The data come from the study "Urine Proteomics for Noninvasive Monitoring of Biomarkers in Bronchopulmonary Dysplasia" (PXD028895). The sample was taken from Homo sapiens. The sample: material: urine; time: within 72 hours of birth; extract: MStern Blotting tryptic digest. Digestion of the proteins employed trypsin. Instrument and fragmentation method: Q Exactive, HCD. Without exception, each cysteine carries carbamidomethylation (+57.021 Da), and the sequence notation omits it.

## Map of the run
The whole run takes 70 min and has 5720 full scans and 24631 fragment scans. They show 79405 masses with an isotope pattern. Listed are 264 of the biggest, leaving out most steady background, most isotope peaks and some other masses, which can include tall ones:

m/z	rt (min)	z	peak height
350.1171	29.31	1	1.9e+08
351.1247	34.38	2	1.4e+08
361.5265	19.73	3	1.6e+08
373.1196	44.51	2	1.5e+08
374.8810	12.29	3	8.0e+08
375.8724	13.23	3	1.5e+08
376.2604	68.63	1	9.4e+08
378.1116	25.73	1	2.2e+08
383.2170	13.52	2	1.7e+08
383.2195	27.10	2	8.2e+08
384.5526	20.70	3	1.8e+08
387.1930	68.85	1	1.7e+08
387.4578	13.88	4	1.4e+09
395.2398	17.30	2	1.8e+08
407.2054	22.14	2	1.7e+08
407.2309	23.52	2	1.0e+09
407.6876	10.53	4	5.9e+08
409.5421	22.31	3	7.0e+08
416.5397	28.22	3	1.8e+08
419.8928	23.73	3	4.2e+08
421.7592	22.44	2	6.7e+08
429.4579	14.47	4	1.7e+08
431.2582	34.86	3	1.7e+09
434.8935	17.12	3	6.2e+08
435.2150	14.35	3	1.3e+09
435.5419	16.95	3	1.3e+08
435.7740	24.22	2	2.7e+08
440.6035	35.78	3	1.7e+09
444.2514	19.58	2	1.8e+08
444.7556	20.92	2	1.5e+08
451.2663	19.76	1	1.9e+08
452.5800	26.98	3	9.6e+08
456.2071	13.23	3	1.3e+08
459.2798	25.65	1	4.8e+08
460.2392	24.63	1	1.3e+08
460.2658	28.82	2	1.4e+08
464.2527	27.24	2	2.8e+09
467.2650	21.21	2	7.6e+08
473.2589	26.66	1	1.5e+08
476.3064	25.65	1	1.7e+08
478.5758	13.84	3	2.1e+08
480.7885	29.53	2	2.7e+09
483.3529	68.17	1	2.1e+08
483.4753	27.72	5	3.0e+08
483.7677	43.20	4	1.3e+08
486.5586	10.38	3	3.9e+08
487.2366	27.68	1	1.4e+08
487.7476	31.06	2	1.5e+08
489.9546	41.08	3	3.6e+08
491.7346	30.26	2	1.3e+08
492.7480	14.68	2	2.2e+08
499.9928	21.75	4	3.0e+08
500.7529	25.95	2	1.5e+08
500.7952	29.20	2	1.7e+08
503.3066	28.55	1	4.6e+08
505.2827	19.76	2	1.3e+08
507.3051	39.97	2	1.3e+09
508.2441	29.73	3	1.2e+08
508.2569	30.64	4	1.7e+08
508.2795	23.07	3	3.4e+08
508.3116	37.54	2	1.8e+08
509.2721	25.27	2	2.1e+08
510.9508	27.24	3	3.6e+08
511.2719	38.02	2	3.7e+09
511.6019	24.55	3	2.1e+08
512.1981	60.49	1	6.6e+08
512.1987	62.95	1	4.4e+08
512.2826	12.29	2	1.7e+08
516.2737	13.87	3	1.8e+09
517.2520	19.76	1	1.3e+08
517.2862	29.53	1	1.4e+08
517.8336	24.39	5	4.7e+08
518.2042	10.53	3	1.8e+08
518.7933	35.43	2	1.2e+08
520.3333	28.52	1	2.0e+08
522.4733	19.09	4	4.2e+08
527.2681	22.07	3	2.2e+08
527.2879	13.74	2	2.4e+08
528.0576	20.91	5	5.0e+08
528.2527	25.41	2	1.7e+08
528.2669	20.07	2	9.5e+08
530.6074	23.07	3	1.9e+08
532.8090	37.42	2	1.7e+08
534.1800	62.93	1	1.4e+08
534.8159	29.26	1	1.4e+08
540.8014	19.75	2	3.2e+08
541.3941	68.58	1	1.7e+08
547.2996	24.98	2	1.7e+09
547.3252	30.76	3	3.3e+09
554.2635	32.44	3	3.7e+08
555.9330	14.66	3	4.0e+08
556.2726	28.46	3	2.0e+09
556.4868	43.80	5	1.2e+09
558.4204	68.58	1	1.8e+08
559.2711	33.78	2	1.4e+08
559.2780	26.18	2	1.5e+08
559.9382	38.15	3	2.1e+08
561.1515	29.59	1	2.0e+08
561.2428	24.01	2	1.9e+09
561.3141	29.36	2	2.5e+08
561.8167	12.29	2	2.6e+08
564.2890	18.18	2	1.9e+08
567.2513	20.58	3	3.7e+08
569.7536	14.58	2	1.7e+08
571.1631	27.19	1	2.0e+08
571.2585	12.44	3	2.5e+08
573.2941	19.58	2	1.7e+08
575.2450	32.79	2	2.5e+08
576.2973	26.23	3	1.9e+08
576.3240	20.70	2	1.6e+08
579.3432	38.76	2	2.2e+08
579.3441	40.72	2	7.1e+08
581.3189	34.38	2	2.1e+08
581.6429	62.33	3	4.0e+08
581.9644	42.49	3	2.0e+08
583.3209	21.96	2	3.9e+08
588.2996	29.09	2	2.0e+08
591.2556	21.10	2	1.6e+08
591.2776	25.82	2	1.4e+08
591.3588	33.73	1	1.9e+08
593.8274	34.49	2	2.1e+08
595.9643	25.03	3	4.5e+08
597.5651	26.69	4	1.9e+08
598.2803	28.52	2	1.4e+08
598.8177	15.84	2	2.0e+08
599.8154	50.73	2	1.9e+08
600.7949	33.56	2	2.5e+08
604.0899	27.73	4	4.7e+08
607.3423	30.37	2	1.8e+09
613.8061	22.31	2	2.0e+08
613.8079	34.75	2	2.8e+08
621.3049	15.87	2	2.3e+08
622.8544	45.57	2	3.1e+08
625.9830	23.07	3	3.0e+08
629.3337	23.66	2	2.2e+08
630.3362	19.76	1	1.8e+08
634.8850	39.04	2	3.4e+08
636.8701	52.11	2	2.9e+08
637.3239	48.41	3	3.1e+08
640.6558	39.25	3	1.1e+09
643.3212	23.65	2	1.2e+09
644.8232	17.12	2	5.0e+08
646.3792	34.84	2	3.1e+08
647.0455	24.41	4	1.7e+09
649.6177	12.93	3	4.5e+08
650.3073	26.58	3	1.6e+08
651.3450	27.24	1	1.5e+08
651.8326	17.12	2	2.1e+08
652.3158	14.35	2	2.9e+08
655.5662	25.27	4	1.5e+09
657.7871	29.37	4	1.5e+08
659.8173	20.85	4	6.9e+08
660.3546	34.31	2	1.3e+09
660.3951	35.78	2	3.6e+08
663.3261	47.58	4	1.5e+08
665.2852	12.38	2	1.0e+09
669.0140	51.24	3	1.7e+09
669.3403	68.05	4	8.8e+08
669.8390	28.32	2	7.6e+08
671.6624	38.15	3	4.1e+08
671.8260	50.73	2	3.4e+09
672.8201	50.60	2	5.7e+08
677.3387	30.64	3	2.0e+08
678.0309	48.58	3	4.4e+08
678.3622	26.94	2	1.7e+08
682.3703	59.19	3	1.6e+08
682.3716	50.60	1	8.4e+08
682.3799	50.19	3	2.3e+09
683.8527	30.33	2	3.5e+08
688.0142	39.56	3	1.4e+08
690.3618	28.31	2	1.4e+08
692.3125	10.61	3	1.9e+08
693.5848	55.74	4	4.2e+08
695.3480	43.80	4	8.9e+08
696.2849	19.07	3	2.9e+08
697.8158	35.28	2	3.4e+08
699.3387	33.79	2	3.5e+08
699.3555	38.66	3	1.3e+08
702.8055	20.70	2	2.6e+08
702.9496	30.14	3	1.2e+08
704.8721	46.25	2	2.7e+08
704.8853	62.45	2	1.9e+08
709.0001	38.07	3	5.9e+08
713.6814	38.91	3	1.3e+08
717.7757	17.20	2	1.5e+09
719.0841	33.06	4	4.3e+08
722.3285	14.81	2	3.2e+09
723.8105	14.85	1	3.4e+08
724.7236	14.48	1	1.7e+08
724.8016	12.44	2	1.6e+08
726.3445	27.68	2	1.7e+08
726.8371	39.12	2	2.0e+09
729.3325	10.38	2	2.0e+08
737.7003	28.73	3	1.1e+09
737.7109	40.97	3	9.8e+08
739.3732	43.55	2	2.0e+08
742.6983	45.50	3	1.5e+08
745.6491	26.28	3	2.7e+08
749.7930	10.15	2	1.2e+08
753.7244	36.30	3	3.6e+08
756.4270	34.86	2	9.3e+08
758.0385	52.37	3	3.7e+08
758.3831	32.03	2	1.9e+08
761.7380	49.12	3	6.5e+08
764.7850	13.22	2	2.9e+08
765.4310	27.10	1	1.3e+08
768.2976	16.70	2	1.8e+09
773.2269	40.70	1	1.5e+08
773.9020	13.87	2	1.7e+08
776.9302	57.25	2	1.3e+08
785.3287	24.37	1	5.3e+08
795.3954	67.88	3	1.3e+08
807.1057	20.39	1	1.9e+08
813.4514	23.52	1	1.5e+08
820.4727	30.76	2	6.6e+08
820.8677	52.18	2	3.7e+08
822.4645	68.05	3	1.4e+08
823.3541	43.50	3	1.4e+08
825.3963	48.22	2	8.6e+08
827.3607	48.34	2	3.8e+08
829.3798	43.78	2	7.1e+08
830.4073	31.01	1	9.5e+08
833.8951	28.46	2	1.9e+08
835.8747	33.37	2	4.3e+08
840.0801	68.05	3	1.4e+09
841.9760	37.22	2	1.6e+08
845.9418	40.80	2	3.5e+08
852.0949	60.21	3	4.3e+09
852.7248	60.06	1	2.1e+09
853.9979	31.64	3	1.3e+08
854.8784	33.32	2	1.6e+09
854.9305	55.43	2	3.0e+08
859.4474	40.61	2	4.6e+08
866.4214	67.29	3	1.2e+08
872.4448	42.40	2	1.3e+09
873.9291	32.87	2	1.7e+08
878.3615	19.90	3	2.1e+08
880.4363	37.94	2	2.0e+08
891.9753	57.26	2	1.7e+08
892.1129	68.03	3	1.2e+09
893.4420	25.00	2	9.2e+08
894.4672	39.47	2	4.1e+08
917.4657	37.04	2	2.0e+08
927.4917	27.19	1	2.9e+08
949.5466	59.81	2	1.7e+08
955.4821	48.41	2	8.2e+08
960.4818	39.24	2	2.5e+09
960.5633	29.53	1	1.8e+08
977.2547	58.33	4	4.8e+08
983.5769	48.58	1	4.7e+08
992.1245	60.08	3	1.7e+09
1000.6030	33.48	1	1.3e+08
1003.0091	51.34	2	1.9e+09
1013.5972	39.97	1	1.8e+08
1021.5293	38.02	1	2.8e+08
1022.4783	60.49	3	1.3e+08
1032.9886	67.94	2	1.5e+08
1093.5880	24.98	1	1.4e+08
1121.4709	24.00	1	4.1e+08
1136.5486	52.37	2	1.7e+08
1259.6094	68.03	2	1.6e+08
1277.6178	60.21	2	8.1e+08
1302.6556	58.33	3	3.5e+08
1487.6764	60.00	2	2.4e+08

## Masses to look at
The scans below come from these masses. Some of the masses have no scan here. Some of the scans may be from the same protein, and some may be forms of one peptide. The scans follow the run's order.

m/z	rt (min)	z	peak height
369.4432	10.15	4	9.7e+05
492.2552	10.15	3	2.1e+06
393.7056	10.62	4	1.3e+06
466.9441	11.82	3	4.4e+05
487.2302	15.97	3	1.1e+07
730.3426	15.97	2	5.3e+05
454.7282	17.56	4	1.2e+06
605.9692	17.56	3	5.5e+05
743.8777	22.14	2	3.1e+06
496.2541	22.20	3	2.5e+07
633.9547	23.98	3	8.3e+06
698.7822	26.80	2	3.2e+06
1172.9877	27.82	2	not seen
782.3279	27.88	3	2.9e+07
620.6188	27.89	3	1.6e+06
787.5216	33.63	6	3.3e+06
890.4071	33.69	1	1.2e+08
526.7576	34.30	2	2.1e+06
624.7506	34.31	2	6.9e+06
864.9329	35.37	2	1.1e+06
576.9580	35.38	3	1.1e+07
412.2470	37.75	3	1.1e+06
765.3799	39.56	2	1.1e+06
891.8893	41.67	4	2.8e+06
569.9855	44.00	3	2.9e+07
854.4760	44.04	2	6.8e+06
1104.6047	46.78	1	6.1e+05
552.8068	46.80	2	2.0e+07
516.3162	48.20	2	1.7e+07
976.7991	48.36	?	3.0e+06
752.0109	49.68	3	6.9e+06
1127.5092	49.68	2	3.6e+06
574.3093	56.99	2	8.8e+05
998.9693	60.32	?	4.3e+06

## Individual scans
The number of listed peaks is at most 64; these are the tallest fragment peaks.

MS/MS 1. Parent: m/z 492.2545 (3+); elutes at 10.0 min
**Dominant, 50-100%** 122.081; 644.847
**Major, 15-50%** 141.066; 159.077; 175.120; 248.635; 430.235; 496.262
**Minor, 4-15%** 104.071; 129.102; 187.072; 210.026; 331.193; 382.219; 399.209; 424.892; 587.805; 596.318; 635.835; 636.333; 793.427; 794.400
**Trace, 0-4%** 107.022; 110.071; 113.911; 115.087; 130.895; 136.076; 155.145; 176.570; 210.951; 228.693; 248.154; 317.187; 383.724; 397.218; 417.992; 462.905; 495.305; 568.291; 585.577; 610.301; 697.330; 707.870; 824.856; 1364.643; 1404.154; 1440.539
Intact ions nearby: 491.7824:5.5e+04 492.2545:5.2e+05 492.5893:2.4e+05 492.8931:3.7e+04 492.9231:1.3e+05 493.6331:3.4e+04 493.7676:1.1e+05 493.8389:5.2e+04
ID: ADPQRIPSNPSHR
Reliability: near certain
From: EGF-containing fibulin-like extracellular matrix protein 1 (EFEMP1, Q12805)
Interpreted peaks:
110.071: Imm-H
159.077: a2
175.120: y1
187.072: b2
248.635: y4++
382.219: int(PQR)
399.209: y3
430.235: y11+++
495.305: int(PQRI)
496.262: y4
568.291: b5
587.805: y10-NH3++
596.318: y10++
610.301: y5
635.835: y11-H2O++
636.333: y11-NH3++
644.847: y11++
697.330: y6
794.400: y7

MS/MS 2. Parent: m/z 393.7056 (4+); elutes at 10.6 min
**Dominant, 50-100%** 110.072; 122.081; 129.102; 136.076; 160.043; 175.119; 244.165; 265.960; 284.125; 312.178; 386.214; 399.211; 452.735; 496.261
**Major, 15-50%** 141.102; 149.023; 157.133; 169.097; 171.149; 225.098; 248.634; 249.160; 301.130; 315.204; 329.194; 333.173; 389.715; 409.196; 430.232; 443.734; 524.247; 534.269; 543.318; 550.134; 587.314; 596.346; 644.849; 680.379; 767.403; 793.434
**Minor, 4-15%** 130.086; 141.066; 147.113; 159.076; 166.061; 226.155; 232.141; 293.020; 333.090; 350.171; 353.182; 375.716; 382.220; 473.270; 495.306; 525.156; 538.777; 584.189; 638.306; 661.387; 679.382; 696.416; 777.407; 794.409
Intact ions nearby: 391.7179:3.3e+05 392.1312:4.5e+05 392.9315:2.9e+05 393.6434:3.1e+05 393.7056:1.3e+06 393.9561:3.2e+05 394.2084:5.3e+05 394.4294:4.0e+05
Relative to scan 1, the neutral mass is about 97.05 Da heavier. The peaks in common include that scan's y1, y3, y4, y4++, y11++ and y11+++. Shifted by that mass: scan 1's b2 to 284.125 (b3 here).
ID: PADPQRIPSNPSHR
Reliability: near certain
From: EGF-containing fibulin-like extracellular matrix protein 1 (EFEMP1, Q12805)
Interpreted peaks:
110.072: Imm-H
141.102: a2
169.097: b2
175.119: y1
248.634: y4++
284.125: b3
312.178: y2
333.173: b6++
382.220: int(PQR)
389.715: b7++
399.211: y3
430.232: y11+++
495.306: int(PQRI)
496.261: y4
538.777: b10++
644.849: y11++

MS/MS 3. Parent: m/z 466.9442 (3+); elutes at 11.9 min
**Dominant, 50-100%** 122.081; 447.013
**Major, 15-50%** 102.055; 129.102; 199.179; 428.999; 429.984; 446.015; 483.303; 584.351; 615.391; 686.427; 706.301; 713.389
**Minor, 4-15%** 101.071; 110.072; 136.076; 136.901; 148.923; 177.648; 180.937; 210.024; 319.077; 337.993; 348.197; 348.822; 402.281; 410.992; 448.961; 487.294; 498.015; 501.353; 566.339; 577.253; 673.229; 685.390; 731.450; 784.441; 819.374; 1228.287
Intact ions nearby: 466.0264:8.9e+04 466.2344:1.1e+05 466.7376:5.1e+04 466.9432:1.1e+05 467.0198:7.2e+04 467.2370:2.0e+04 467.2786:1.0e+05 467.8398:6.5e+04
ID: RVLNTEANVVRK
Reliability: near certain
From: Sulfhydryl oxidase 1 (QSOX1, O00391)
Interpreted peaks:
102.055: Imm-E
129.102: y1-H2O
348.197: b6-H2O++
402.281: y3
483.303: b4
501.353: y4
566.339: b5-H2O
584.351: b5
615.391: y5
686.427: y6
713.389: b6
784.441: b7

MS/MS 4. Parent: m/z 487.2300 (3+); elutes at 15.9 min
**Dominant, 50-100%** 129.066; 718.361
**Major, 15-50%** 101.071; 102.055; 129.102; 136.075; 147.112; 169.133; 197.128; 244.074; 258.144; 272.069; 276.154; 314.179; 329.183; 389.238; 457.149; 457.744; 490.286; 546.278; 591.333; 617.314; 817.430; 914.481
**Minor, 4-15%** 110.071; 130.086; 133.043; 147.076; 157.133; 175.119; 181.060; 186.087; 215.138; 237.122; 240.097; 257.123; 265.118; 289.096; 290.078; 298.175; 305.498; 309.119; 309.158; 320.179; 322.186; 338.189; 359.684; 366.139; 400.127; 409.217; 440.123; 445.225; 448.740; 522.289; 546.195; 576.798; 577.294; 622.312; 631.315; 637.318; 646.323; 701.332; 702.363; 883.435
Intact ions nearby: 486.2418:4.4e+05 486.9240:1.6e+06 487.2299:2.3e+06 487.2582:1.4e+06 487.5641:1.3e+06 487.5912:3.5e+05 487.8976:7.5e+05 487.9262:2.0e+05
ID: ECQGAPVTASHFR
Reliability: near certain
From: Cartilage intermediate layer protein 2 (CILP2, Q8IUL8)
Interpreted peaks:
101.071: Imm-Q
102.055: a1
110.071: Imm-H
129.066: int(GA)
133.043: Imm-C(cam)
169.133: int(PV-CO)
175.119: y1
186.087: int(QG)
197.128: int(PV)
257.123: int(QGA)
272.069: b2-H2O
289.096: int(CQ)
290.078: b2
298.175: int(PVT)
309.158: y5++
322.186: y2
359.684: y6++
400.127: b3-H2O
409.217: y7++
448.740: y8-H2O++
457.149: b4-H2O
457.744: y8++
546.195: b5
546.278: y4
576.798: y11-H2O++
577.294: y11-NH3++
617.314: y5
701.332: y6-NH3
718.361: y6
817.430: y7
914.481: y8

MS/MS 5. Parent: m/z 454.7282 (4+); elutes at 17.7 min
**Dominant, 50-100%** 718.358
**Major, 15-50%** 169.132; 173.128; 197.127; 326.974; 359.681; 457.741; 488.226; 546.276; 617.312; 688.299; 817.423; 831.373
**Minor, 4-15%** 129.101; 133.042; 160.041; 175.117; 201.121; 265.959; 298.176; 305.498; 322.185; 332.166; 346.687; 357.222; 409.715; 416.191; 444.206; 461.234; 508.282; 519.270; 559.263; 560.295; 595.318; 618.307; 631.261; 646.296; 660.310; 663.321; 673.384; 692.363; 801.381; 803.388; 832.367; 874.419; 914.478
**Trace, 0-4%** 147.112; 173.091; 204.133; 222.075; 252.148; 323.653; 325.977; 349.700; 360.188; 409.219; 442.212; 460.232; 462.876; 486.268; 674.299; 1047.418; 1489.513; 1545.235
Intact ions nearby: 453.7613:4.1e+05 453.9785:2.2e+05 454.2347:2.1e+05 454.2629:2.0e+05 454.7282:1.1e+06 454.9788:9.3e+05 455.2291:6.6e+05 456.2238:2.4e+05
Relative to scan 4, this peptide measures about 356.22 Da heavier. Recurring here: scan 4's y4, y5, y6, y6++, y7, y7++, y8 and y8++. Shifted by that mass: scan 4's b2 to 646.296 (b5 here).
ID: SLRECQGAPVTASHFR
Reliability: near certain
From: Cartilage intermediate layer protein 2 (CILP2, Q8IUL8)
Interpreted peaks:
133.042: Imm-C(cam)
169.132: int(PV-CO)
173.091: int(TA)
173.128: a2
175.117: y1
197.127: int(PV)
201.121: b2
298.176: int(PVT)
305.498: y8+++
322.185: y2
323.653: b5++
357.222: b3
359.681: y6++
409.219: y7++
416.191: b7++
442.212: y3-NH3
444.206: y12+++
457.741: y8++
486.268: b4
546.276: y4
559.263: int(LREC)
617.312: y5
646.296: b5
718.358: y6
817.423: y7
831.373: b7
914.478: y8

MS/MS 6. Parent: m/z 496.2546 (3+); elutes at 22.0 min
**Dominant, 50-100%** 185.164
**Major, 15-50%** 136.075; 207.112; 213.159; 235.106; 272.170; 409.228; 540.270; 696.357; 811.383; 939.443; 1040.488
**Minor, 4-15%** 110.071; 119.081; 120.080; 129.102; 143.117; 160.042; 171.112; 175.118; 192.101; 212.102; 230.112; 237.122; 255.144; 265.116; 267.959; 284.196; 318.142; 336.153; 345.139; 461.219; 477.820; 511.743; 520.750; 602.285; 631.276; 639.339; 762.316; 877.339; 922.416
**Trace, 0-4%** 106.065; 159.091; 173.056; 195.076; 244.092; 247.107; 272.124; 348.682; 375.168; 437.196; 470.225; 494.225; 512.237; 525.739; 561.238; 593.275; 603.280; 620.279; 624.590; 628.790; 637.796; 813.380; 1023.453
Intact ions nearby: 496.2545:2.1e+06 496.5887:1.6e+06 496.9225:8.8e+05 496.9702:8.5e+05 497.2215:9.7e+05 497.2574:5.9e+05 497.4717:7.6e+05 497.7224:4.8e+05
ID: LVAYTQDGVMHPR
Reliability: near certain
From: Hemicentin-1 (HMCN1, Q96RW7)
Interpreted peaks:
110.071: Imm-H
136.075: Imm-Y
143.117: int(VA-CO)
171.112: int(VA)
173.056: int(DG)
175.118: y1
185.164: a2
207.112: int(AY-CO)
212.102: int(TQ-H2O)
213.159: b2
230.112: int(TQ)
235.106: int(AY)
237.122: int(YT-CO)
244.092: int(QD)
247.107: int(YT-H2O)
255.144: y2-NH3
265.116: int(YT)
272.124: int(DGV)
272.170: y2
284.196: b3
318.142: int(AYT-H2O)
336.153: int(AYT)
345.139: int(TQD)
348.682: y6++
409.228: y3
461.219: y8-H2O++
470.225: y8++
511.743: y9-H2O++
512.237: y9-NH3++
520.750: y9++
540.270: y4
593.275: y10-H2O++
602.285: y10++
628.790: y11-H2O++
637.796: y11++
639.339: y5
696.357: y6
811.383: y7
922.416: y8-NH3
939.443: y8
1040.488: y9

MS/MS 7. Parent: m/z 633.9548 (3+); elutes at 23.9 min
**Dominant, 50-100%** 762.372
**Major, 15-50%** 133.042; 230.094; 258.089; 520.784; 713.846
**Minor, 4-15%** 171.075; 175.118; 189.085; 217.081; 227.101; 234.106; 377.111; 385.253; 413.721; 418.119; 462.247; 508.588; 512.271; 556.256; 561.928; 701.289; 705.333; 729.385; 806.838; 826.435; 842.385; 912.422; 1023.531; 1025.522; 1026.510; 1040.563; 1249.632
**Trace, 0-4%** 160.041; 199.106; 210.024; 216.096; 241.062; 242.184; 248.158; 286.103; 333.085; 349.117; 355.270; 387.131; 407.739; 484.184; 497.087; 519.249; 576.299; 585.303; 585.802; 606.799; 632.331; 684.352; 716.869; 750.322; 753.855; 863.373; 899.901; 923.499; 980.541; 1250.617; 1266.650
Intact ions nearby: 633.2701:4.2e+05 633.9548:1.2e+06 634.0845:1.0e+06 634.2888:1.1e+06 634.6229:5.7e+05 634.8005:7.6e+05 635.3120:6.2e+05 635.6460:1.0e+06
ID: TDCPCPEPELCRPIR
Reliability: near certain
From: Di-N-acetylchitobiase (CTBS, Q01459)
Interpreted peaks:
133.042: Imm-C(cam)
175.118: y1
189.085: a2
199.106: int(PE-CO)
217.081: b2
227.101: int(PE)
230.094: int(CP-CO)
258.089: int(CP)
349.117: a3
377.111: b3
385.253: y3
387.131: int(CPE)
407.739: y6++
418.119: int(CPC)
484.184: int(PCPE)
508.588: y12+++
512.271: y8-NH3++
520.784: y8++
561.928: y13+++
576.299: y9-H2O++
585.303: y9++
585.802: y9++ isotope
684.352: y5-NH3
705.333: y11-NH3++
713.846: y11++
753.855: y12-NH3++
762.372: y12++
842.385: y13++
863.373: b14++
899.901: y14++
1023.531: y8-NH3
1040.563: y8
1249.632: y10-NH3
1266.650: y10

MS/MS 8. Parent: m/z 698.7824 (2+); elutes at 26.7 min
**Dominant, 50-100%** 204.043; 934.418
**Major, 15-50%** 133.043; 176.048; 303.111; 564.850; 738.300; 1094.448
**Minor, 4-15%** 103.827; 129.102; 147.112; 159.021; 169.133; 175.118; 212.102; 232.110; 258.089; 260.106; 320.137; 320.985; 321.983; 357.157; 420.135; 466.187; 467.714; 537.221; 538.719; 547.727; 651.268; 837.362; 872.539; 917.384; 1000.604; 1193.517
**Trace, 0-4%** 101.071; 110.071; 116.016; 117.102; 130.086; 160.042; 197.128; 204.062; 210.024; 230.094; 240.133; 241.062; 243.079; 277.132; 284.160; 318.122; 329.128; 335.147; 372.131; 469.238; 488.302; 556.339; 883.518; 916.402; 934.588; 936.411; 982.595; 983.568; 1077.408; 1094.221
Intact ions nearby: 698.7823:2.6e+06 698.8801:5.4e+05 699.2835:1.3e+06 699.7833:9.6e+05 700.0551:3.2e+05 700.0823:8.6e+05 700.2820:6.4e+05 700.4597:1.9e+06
ID: (carb)-CVCPVSNAMCR
Reliability: very likely
From: EGF-containing fibulin-like extracellular matrix protein 1 (EFEMP1, Q12805)
Interpreted peaks:
133.043: Imm-C(cam)
169.133: int(PV-CO)
175.118: y1
176.048: a1
197.128: int(PV)
204.043: b1
230.094: int(CP-CO)
232.110: int(VC-CO)
258.089: int(CP)
260.106: int(VC)
284.160: int(PVS)
303.111: b2
318.122: y2-NH3
335.147: y2
357.157: int(VCP)
466.187: y3
467.714: y8++
469.238: int(PVSNA)
537.221: y4
538.719: y9-H2O++
547.727: y9++
651.268: y5
738.300: y6
837.362: y7
916.402: y8-H2O
917.384: y8-NH3
934.418: y8
1094.448: y9
1193.517: y10

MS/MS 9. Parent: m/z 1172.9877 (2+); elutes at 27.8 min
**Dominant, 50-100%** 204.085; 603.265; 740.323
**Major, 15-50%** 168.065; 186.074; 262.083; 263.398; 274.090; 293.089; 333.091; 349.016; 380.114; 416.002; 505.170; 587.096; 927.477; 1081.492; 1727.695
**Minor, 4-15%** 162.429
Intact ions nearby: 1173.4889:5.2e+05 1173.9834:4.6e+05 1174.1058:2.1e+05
ID: TCQDIDECLEQNVHCGPNR
Reliability: very likely
From: Hemicentin-1 (HMCN1, Q96RW7)
Interpreted peaks:
262.083: b2
505.170: b4
603.265: y5
740.323: y6
1081.492: y9

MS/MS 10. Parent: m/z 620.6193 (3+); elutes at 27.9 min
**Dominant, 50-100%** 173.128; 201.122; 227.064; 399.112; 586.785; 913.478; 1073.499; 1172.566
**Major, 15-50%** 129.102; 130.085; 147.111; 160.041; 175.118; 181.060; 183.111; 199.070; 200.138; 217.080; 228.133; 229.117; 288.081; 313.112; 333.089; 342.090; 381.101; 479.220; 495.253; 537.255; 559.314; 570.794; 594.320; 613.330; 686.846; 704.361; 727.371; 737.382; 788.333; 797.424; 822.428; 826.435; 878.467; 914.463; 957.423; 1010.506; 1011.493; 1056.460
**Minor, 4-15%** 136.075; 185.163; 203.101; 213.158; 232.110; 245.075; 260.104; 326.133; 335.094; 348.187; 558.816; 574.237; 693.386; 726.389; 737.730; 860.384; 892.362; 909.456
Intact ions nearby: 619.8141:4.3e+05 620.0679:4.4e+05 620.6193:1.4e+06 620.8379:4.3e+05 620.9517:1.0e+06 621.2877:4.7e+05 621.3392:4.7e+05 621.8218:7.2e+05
ID: EDDGASIVCSVNHESLK
Reliability: near certain
From: Cell adhesion molecule 3 (CADM3, Q8N126)
Interpreted peaks:
129.102: y1-H2O
130.085: y1-NH3
147.111: y1
217.080: a2
227.064: b2-H2O
245.075: b2
288.081: int(DDG)
342.090: b3-H2O
399.112: b4-H2O
537.255: y9++
586.785: y10++
613.330: y5
686.846: y12++
727.371: y6
826.435: y7
913.478: y8
1056.460: y9-NH3
1073.499: y9
1172.566: y10

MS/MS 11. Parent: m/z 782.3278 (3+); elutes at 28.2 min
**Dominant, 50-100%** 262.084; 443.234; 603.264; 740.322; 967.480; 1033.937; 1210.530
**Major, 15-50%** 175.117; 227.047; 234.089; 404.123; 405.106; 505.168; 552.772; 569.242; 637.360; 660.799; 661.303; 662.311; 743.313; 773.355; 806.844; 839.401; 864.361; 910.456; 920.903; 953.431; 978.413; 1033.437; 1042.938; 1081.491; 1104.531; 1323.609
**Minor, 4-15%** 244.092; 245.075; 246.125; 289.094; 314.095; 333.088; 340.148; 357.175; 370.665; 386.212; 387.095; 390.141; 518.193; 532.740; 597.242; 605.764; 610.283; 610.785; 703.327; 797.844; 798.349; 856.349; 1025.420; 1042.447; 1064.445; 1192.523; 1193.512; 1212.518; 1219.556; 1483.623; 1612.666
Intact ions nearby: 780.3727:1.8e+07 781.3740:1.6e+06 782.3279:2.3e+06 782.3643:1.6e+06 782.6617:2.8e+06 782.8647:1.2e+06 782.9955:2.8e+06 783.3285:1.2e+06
Same neutral mass as scan 9, at another charge and at about the same time. The peaks in common include that scan's b2, b4, y5, y6 and y9.
ID: TCQDIDECLEQNVHCGPNR
Reliability: near certain
From: Hemicentin-1 (HMCN1, Q96RW7)
Interpreted peaks:
175.117: y1
234.089: a2
244.092: int(QD)
245.075: int(DE)
262.084: b2
289.094: int(CQ)
357.175: int(QDI)
370.665: y6++
386.212: y3
387.095: int(DEC-H2O)
390.141: b3
404.123: int(CQD)
405.106: int(DEC)
443.234: y4
505.168: b4
532.740: y9-NH3++
603.264: y5
605.764: y10++
662.311: y11++
740.322: y6
797.844: y13-H2O++
798.349: y13-H2O++ isotope
806.844: y13++
864.361: y14++
920.903: y15++
953.431: y8
978.413: y16++
1033.437: y17-H2O++
1033.937: y17-NH3++
1042.447: y17++
1081.491: y9
1192.523: y10-H2O
1193.512: y10-NH3
1210.530: y10
1323.609: y11
1612.666: y13

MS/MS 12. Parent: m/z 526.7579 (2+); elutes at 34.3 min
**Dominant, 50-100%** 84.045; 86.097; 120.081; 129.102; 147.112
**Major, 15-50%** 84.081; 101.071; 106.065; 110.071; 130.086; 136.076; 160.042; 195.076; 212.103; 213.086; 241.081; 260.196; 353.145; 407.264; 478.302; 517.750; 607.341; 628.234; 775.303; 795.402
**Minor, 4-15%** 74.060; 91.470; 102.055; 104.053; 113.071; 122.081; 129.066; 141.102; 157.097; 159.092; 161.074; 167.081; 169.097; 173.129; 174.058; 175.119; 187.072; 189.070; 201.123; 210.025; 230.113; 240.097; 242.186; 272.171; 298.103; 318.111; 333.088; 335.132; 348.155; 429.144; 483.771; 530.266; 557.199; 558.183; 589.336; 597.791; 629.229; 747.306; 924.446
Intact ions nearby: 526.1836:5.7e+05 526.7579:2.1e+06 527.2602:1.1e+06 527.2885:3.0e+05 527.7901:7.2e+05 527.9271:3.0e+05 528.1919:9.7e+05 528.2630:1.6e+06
ID: QEGMEAFLK
Reliability: near certain
From: Carboxypeptidase M (CPM, P14384)
Interpreted peaks:
84.045: Imm-E-H2O
84.081: Imm-K-NH3
86.097: Imm-L/I
101.071: a1
102.055: Imm-E
104.053: Imm-M
120.081: Imm-F
129.102: y1-H2O
130.086: y1-NH3
147.112: y1
161.074: int(GM-CO)
187.072: int(EG)
189.070: int(GM)
230.113: a2
240.097: b2-H2O
241.081: b2-NH3
242.186: y2-H2O
260.196: y2
298.103: b3-NH3
318.111: int(EGM)
348.155: int(EAF)
407.264: y3
429.144: b4-NH3
478.302: y4
517.750: precursor-H2O++
557.199: b5-H2O
558.183: b5-NH3
589.336: y5-H2O
607.341: y5
628.234: b6-H2O
775.303: b7-H2O
795.402: y7
924.446: y8

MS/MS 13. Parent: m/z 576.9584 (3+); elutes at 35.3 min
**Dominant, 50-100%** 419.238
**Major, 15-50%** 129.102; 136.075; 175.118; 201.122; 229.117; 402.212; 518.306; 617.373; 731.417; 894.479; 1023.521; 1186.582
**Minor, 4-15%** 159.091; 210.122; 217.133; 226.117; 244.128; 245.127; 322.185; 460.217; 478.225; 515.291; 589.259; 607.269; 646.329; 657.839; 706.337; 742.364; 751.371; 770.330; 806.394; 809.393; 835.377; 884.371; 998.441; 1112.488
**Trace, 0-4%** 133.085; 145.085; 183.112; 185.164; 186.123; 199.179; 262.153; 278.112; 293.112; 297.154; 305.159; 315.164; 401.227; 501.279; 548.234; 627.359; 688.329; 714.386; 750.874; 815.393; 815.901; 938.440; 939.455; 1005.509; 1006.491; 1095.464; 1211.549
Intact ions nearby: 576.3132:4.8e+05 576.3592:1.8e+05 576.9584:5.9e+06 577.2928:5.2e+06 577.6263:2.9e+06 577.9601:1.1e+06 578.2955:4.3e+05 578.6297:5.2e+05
ID: VEADKYEYNVVPFR
Reliability: near certain
From: Cartilage intermediate layer protein 2 (CILP2, Q8IUL8)
Interpreted peaks:
136.075: Imm-Y
175.118: y1
201.122: a2
210.122: y3++
217.133: int(PF-CO)
229.117: b2
244.128: int(DK)
245.127: int(PF)
278.112: int(YN)
293.112: int(YE)
305.159: y2-NH3
315.164: int(ADK)
322.185: y2
401.227: y3-H2O
402.212: y3-NH3
419.238: y3
478.225: int(ADKY)
501.279: y4-NH3
518.306: y4
548.234: b9-NH3++
617.373: y5
657.839: y10++
688.329: b6-H2O
706.337: b6
714.386: y6-NH3
731.417: y6
742.364: y12-NH3++
750.874: y12++
751.371: y12++ isotope
806.394: y13-H2O++
815.393: y13++
815.901: y13++ isotope
835.377: b7
894.479: y7
998.441: b8
1005.509: y8-H2O
1006.491: y8-NH3
1023.521: y8
1095.464: b9-NH3
1112.488: b9
1186.582: y9
1211.549: b10

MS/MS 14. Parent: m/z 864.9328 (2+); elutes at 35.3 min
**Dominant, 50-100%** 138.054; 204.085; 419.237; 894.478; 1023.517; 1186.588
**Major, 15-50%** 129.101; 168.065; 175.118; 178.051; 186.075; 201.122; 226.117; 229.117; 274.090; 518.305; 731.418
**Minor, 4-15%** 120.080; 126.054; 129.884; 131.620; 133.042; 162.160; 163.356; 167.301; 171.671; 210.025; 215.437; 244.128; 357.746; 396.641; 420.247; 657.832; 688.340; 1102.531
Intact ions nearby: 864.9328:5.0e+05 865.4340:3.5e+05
Same neutral mass as scan 13, in a different charge state and at about the same time. Recurring here: scan 13's b2, y1, y3, y4, y6, y7, y8 and y9.
ID: VEADKYEYNVVPFR
Reliability: near certain
From: Cartilage intermediate layer protein 2 (CILP2, Q8IUL8)
Interpreted peaks:
120.080: Imm-F
175.118: y1
201.122: a2
229.117: b2
244.128: int(DK)
419.237: y3
518.305: y4
731.418: y6
894.478: y7
1023.517: y8
1186.588: y9

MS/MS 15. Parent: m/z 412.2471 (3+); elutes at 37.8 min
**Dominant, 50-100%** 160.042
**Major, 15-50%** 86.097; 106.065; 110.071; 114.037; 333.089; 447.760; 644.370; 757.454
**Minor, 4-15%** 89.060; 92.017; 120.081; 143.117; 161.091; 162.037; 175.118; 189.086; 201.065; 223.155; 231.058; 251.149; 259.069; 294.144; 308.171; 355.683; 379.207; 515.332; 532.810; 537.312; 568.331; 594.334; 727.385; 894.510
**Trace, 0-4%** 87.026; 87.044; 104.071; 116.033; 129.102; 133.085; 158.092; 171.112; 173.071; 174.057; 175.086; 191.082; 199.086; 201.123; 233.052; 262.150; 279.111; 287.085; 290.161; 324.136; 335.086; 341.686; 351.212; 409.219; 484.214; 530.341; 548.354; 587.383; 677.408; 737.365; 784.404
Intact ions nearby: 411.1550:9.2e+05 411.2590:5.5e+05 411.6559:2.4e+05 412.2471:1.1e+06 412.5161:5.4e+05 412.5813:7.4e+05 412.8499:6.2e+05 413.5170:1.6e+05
ID: VAGIFPRLSFK
Reliability: likely
From: Putative lipid scramblase CLPTM1 (CLPTM1, O96005), if the peptide is right
Interpreted peaks:
86.097: Imm-L/I
120.081: Imm-F
129.102: y1-H2O
143.117: a2
171.112: b2
447.760: y7++
532.810: y9++
568.331: y10++
894.510: y7

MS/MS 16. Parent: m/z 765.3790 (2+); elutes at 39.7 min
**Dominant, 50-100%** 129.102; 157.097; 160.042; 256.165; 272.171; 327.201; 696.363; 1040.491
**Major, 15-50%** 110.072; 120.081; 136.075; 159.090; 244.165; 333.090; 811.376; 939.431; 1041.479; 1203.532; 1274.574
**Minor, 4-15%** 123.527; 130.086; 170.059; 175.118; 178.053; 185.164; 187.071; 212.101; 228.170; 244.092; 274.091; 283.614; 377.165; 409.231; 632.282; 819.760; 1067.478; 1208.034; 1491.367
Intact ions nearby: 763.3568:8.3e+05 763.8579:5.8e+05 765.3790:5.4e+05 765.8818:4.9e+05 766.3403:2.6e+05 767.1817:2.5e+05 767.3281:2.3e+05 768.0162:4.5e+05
Relative to scan 6, this peptide measures about 43.00 Da heavier. Recurring here: that scan's y1, y2, y3, y6, y7, y8 and y9. Shifted by that mass: scan 6's b2 to 256.165, b3 to 327.201.
ID: (carb)-LVAYTQDGVMHPR
Reliability: very likely
From: Hemicentin-1 (HMCN1, Q96RW7)
Interpreted peaks:
110.072: Imm-H
129.102: a1
136.075: Imm-Y
157.097: b1
175.118: y1
228.170: a2
244.092: int(QD)
256.165: b2
272.171: y2
327.201: b3
409.231: y3
696.363: y6
811.376: y7
939.431: y8
1040.491: y9
1274.574: y11

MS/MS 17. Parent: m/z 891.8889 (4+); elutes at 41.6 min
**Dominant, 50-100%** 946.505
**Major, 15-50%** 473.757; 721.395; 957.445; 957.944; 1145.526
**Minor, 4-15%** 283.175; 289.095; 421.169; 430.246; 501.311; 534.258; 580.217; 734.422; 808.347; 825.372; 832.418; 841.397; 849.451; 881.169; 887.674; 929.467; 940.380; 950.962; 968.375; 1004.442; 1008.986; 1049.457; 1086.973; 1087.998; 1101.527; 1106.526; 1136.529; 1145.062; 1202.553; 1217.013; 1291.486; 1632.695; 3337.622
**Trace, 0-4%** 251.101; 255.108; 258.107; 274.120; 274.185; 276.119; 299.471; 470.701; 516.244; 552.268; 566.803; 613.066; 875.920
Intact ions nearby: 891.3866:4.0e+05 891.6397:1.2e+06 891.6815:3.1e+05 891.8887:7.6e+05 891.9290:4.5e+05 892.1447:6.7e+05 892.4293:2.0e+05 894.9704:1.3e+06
ID: TSSYLCQYQCVNEP(ox)GKFSCMCPQGYQVVR picked at isotope +2
Reliability: likely
Other candidates: TSSYLCQYQCVNEPGKFSCM(ox)CPQGYQVVR picked at isotope +2 (long shot)
The doubt is over which residue is modified.
From: EGF-containing fibulin-like extracellular matrix protein 1 (EFEMP1, Q12805)
Interpreted peaks, taking the likeliest candidate:
251.101: int(SY)
258.107: b3-H2O
274.120: int(LC)
274.185: y2
276.119: b3
289.095: int(CQ)
421.169: b4-H2O
473.757: y8++
501.311: y4
534.258: b5-H2O
552.268: b5
580.217: int(CQYQ)
721.395: y6
832.418: y7-NH3
849.451: y7
929.467: y8-NH3
946.505: y8
1004.442: y24+++
1086.973: y18++
1106.526: y9
1136.529: y19++
1291.486: b10

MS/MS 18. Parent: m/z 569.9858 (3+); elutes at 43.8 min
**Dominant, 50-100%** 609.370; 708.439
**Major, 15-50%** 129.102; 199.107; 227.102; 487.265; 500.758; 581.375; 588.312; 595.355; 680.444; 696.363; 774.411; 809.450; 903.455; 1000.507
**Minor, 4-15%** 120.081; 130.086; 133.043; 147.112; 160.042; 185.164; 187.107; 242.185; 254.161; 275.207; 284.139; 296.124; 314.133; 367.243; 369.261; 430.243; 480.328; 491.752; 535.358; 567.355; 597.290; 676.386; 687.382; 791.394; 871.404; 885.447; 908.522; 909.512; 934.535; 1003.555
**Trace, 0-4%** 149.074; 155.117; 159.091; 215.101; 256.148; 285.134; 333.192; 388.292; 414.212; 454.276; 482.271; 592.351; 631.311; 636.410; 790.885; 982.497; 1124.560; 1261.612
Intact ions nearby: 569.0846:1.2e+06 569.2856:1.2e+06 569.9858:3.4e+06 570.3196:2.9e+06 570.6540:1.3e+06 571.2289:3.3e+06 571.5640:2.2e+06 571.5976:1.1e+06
ID: RPILEVPESVTGPWK
Reliability: near certain
From: V-set and immunoglobulin domain-containing protein 4 (VSIG4, Q9Y279)
Interpreted peaks:
129.102: y1-H2O
130.086: y1-NH3
147.112: y1
159.091: Imm-W
187.107: int(SV)
199.107: int(PE-CO)
227.102: int(PE)
254.161: b2
284.139: int(PW)
296.124: int(PES-H2O)
314.133: int(PES)
333.192: y2
367.243: b3
430.243: y3
480.328: b4
487.265: y4
491.752: y9-H2O++
500.758: y9++
581.375: a5
588.312: y5
609.370: b5
680.444: a6
687.382: y6
708.439: b6
774.411: y7
885.447: y8-H2O
903.455: y8
934.535: b8
982.497: y9-H2O
1000.507: y9
1003.555: b9-H2O

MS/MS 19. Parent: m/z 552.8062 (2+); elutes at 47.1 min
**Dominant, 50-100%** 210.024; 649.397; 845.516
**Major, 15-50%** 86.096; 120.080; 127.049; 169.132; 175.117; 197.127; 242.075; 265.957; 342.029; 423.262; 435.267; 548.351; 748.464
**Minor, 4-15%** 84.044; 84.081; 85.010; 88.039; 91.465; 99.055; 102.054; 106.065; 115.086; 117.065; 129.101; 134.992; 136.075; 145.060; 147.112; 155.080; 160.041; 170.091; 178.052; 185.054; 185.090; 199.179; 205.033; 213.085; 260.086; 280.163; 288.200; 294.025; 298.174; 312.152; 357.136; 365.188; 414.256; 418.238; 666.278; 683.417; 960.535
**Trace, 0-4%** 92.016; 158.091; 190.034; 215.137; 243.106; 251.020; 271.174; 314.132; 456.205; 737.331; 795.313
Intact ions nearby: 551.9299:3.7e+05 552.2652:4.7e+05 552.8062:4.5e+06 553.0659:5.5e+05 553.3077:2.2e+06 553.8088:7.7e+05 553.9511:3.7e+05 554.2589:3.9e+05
ID: GSDPVTIFLR
Reliability: near certain
From: V-set and immunoglobulin domain-containing protein 4 (VSIG4, Q9Y279)
Interpreted peaks:
86.096: Imm-L/I
88.039: Imm-D
117.065: a2
120.080: Imm-F
127.049: b2-H2O
145.060: b2
158.091: y1-NH3
169.132: int(PV-CO)
175.117: y1
185.090: int(DP-CO)
197.127: int(PV)
213.085: int(DP)
215.137: int(TI)
242.075: b3-H2O
260.086: b3
271.174: y2-NH3
280.163: int(PVT-H2O)
288.200: y2
298.174: int(PVT)
312.152: int(DPV)
357.136: b4
414.256: y7-H2O++
418.238: y3-NH3
423.262: y7++
435.267: y3
456.205: b5
548.351: y4
649.397: y5
748.464: y6
845.516: y7
960.535: y8

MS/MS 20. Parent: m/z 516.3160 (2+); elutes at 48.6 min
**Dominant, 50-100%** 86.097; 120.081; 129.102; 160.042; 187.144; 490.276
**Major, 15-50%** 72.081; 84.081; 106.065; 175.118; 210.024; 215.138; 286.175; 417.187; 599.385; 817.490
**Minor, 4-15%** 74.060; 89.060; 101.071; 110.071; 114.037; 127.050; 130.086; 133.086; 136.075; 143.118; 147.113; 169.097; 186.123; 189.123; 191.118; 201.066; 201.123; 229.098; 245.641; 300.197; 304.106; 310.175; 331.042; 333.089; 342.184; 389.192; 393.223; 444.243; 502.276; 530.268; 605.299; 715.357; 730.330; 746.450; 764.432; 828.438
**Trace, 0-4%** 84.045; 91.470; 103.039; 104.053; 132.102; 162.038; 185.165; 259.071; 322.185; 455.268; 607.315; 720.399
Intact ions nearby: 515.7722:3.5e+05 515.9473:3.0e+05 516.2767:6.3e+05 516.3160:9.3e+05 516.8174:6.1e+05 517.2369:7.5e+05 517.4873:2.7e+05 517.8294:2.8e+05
ID: TLAFPLTIR
Reliability: very likely
From: Endothelial protein C receptor (PROCR, Q9UNN8)
Interpreted peaks:
74.060: a1
86.097: Imm-L/I
120.081: Imm-F
175.118: y1
187.144: a2
215.138: b2
286.175: b3
300.197: y5++
599.385: y5
746.450: y6
817.490: y7

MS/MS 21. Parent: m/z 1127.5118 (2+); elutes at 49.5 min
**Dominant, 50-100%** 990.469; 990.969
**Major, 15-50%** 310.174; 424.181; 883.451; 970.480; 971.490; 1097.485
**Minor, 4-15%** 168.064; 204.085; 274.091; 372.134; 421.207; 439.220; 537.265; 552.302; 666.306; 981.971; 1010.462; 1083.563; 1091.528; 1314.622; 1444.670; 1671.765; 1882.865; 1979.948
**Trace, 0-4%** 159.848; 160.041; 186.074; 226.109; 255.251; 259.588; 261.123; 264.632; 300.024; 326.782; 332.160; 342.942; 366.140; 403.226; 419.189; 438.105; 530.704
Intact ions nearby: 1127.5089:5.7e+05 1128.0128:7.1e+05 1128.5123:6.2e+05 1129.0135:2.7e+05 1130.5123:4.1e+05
ID: NCPPNDLECALSPYALEYK
Reliability: near certain
From: Hemicentin-1 (HMCN1, Q96RW7)
Interpreted peaks:
261.123: int(PY)
310.174: y2
332.160: int(PYA)
372.134: b3
419.189: int(SPYA)
421.207: y3-H2O
424.181: int(PPND)
439.220: y3
537.265: int(PPNDL)
552.302: y4
666.306: int(PPNDLE)
883.451: y7
970.480: y8
971.490: y8 isotope
981.971: y17-NH3++
990.469: y17++
990.969: y17++ isotope
1083.563: y9
1314.622: y11
1671.765: y14
1882.865: y16
1979.948: y17

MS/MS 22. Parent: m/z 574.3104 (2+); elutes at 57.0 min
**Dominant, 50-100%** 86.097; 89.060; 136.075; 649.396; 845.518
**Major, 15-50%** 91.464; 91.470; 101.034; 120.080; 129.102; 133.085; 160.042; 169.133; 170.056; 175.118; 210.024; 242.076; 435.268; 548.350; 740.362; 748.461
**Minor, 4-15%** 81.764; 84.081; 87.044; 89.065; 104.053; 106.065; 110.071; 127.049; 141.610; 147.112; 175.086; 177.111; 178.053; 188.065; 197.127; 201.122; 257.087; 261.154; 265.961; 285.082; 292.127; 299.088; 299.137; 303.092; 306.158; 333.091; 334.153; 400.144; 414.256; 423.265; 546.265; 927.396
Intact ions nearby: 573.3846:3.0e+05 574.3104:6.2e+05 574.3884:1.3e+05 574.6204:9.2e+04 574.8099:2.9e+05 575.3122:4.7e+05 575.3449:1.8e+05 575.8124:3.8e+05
Compared with scan 19, this peptide measures about 43.01 Da heavier. Shared peaks include that scan's y1, y3, y4, y5, y6, y7 and y7++. Moved by the same mass: scan 19's b2 to 188.065, b3 to 303.092, b4 to 400.144.
ID: (carb)-GSDPVTIFLR
Reliability: very likely
From: V-set and immunoglobulin domain-containing protein 4 (VSIG4, Q9Y279)
Interpreted peaks:
86.097: Imm-L/I
101.034: b1
120.080: Imm-F
169.133: int(PV-CO)
170.056: b2-H2O
175.118: y1
188.065: b2
197.127: int(PV)
201.122: int(VT)
285.082: b3-H2O
303.092: b3
400.144: b4
414.256: y7-H2O++
423.265: y7++
435.268: y3
548.350: y4
649.396: y5
748.461: y6
845.518: y7

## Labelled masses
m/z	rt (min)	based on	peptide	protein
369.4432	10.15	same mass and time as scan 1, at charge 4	ADPQRIPSNPSHR	EFEMP1
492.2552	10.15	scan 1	ADPQRIPSNPSHR	EFEMP1
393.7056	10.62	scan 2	PADPQRIPSNPSHR	EFEMP1
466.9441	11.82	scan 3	RVLNTEANVVRK	QSOX1
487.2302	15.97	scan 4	ECQGAPVTASHFR	CILP2
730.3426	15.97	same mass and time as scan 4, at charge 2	ECQGAPVTASHFR	CILP2
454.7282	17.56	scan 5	SLRECQGAPVTASHFR	CILP2
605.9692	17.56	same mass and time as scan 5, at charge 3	SLRECQGAPVTASHFR	CILP2
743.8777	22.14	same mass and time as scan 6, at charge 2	LVAYTQDGVMHPR	HMCN1
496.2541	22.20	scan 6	LVAYTQDGVMHPR	HMCN1
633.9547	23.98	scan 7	TDCPCPEPELCRPIR	CTBS
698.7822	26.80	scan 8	(carb)-CVCPVSNAMCR	EFEMP1
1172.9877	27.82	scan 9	TCQDIDECLEQNVHCGPNR	HMCN1
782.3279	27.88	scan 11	TCQDIDECLEQNVHCGPNR	HMCN1
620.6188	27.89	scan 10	EDDGASIVCSVNHESLK	CADM3
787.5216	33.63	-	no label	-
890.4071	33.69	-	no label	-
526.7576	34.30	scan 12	QEGMEAFLK	CPM
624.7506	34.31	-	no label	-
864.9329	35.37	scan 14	VEADKYEYNVVPFR	CILP2
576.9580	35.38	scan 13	VEADKYEYNVVPFR	CILP2
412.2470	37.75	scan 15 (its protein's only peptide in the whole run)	VAGIFPRLSFK (uncertain)	CLPTM1, if the peptide is right (rests on one peptide)
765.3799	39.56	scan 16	(carb)-LVAYTQDGVMHPR	HMCN1
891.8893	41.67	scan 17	TSSYLCQYQCVNEP(ox)GKFSCMCPQGYQVVR picked at isotope +2 (site uncertain)	EFEMP1
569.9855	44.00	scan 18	RPILEVPESVTGPWK	VSIG4
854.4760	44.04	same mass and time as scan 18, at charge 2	RPILEVPESVTGPWK	VSIG4
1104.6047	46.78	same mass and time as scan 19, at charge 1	GSDPVTIFLR	VSIG4
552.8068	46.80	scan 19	GSDPVTIFLR	VSIG4
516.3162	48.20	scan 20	TLAFPLTIR	PROCR
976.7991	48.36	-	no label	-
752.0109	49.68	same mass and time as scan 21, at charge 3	NCPPNDLECALSPYALEYK	HMCN1
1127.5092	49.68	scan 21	NCPPNDLECALSPYALEYK	HMCN1
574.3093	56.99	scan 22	(carb)-GSDPVTIFLR	VSIG4
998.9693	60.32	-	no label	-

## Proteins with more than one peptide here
- Scans 1, 2, 8 and 17: 4 peptides of EGF-containing fibulin-like extracellular matrix protein 1 (EFEMP1, Q12805). These scans cover residues 143-156, 300-328 and 377-387 of its 493 residues.
- Scans 4, 5, 13 and 14: 3 peptides of Cartilage intermediate layer protein 2 (CILP2, Q8IUL8). These scans cover residues 883-898 and 902-915 of its 1156 residues.
- Scans 6, 9, 11, 16 and 21: 3 peptides of Hemicentin-1 (HMCN1, Q96RW7). These scans cover residues 5469-5487, 5519-5537 and 5554-5566 of its 5635 residues.
- Scans 18, 19 and 22: 2 peptides of V-set and immunoglobulin domain-containing protein 4 (VSIG4, Q9Y279). These scans cover residues 20-34 and 61-70 of its 399 residues.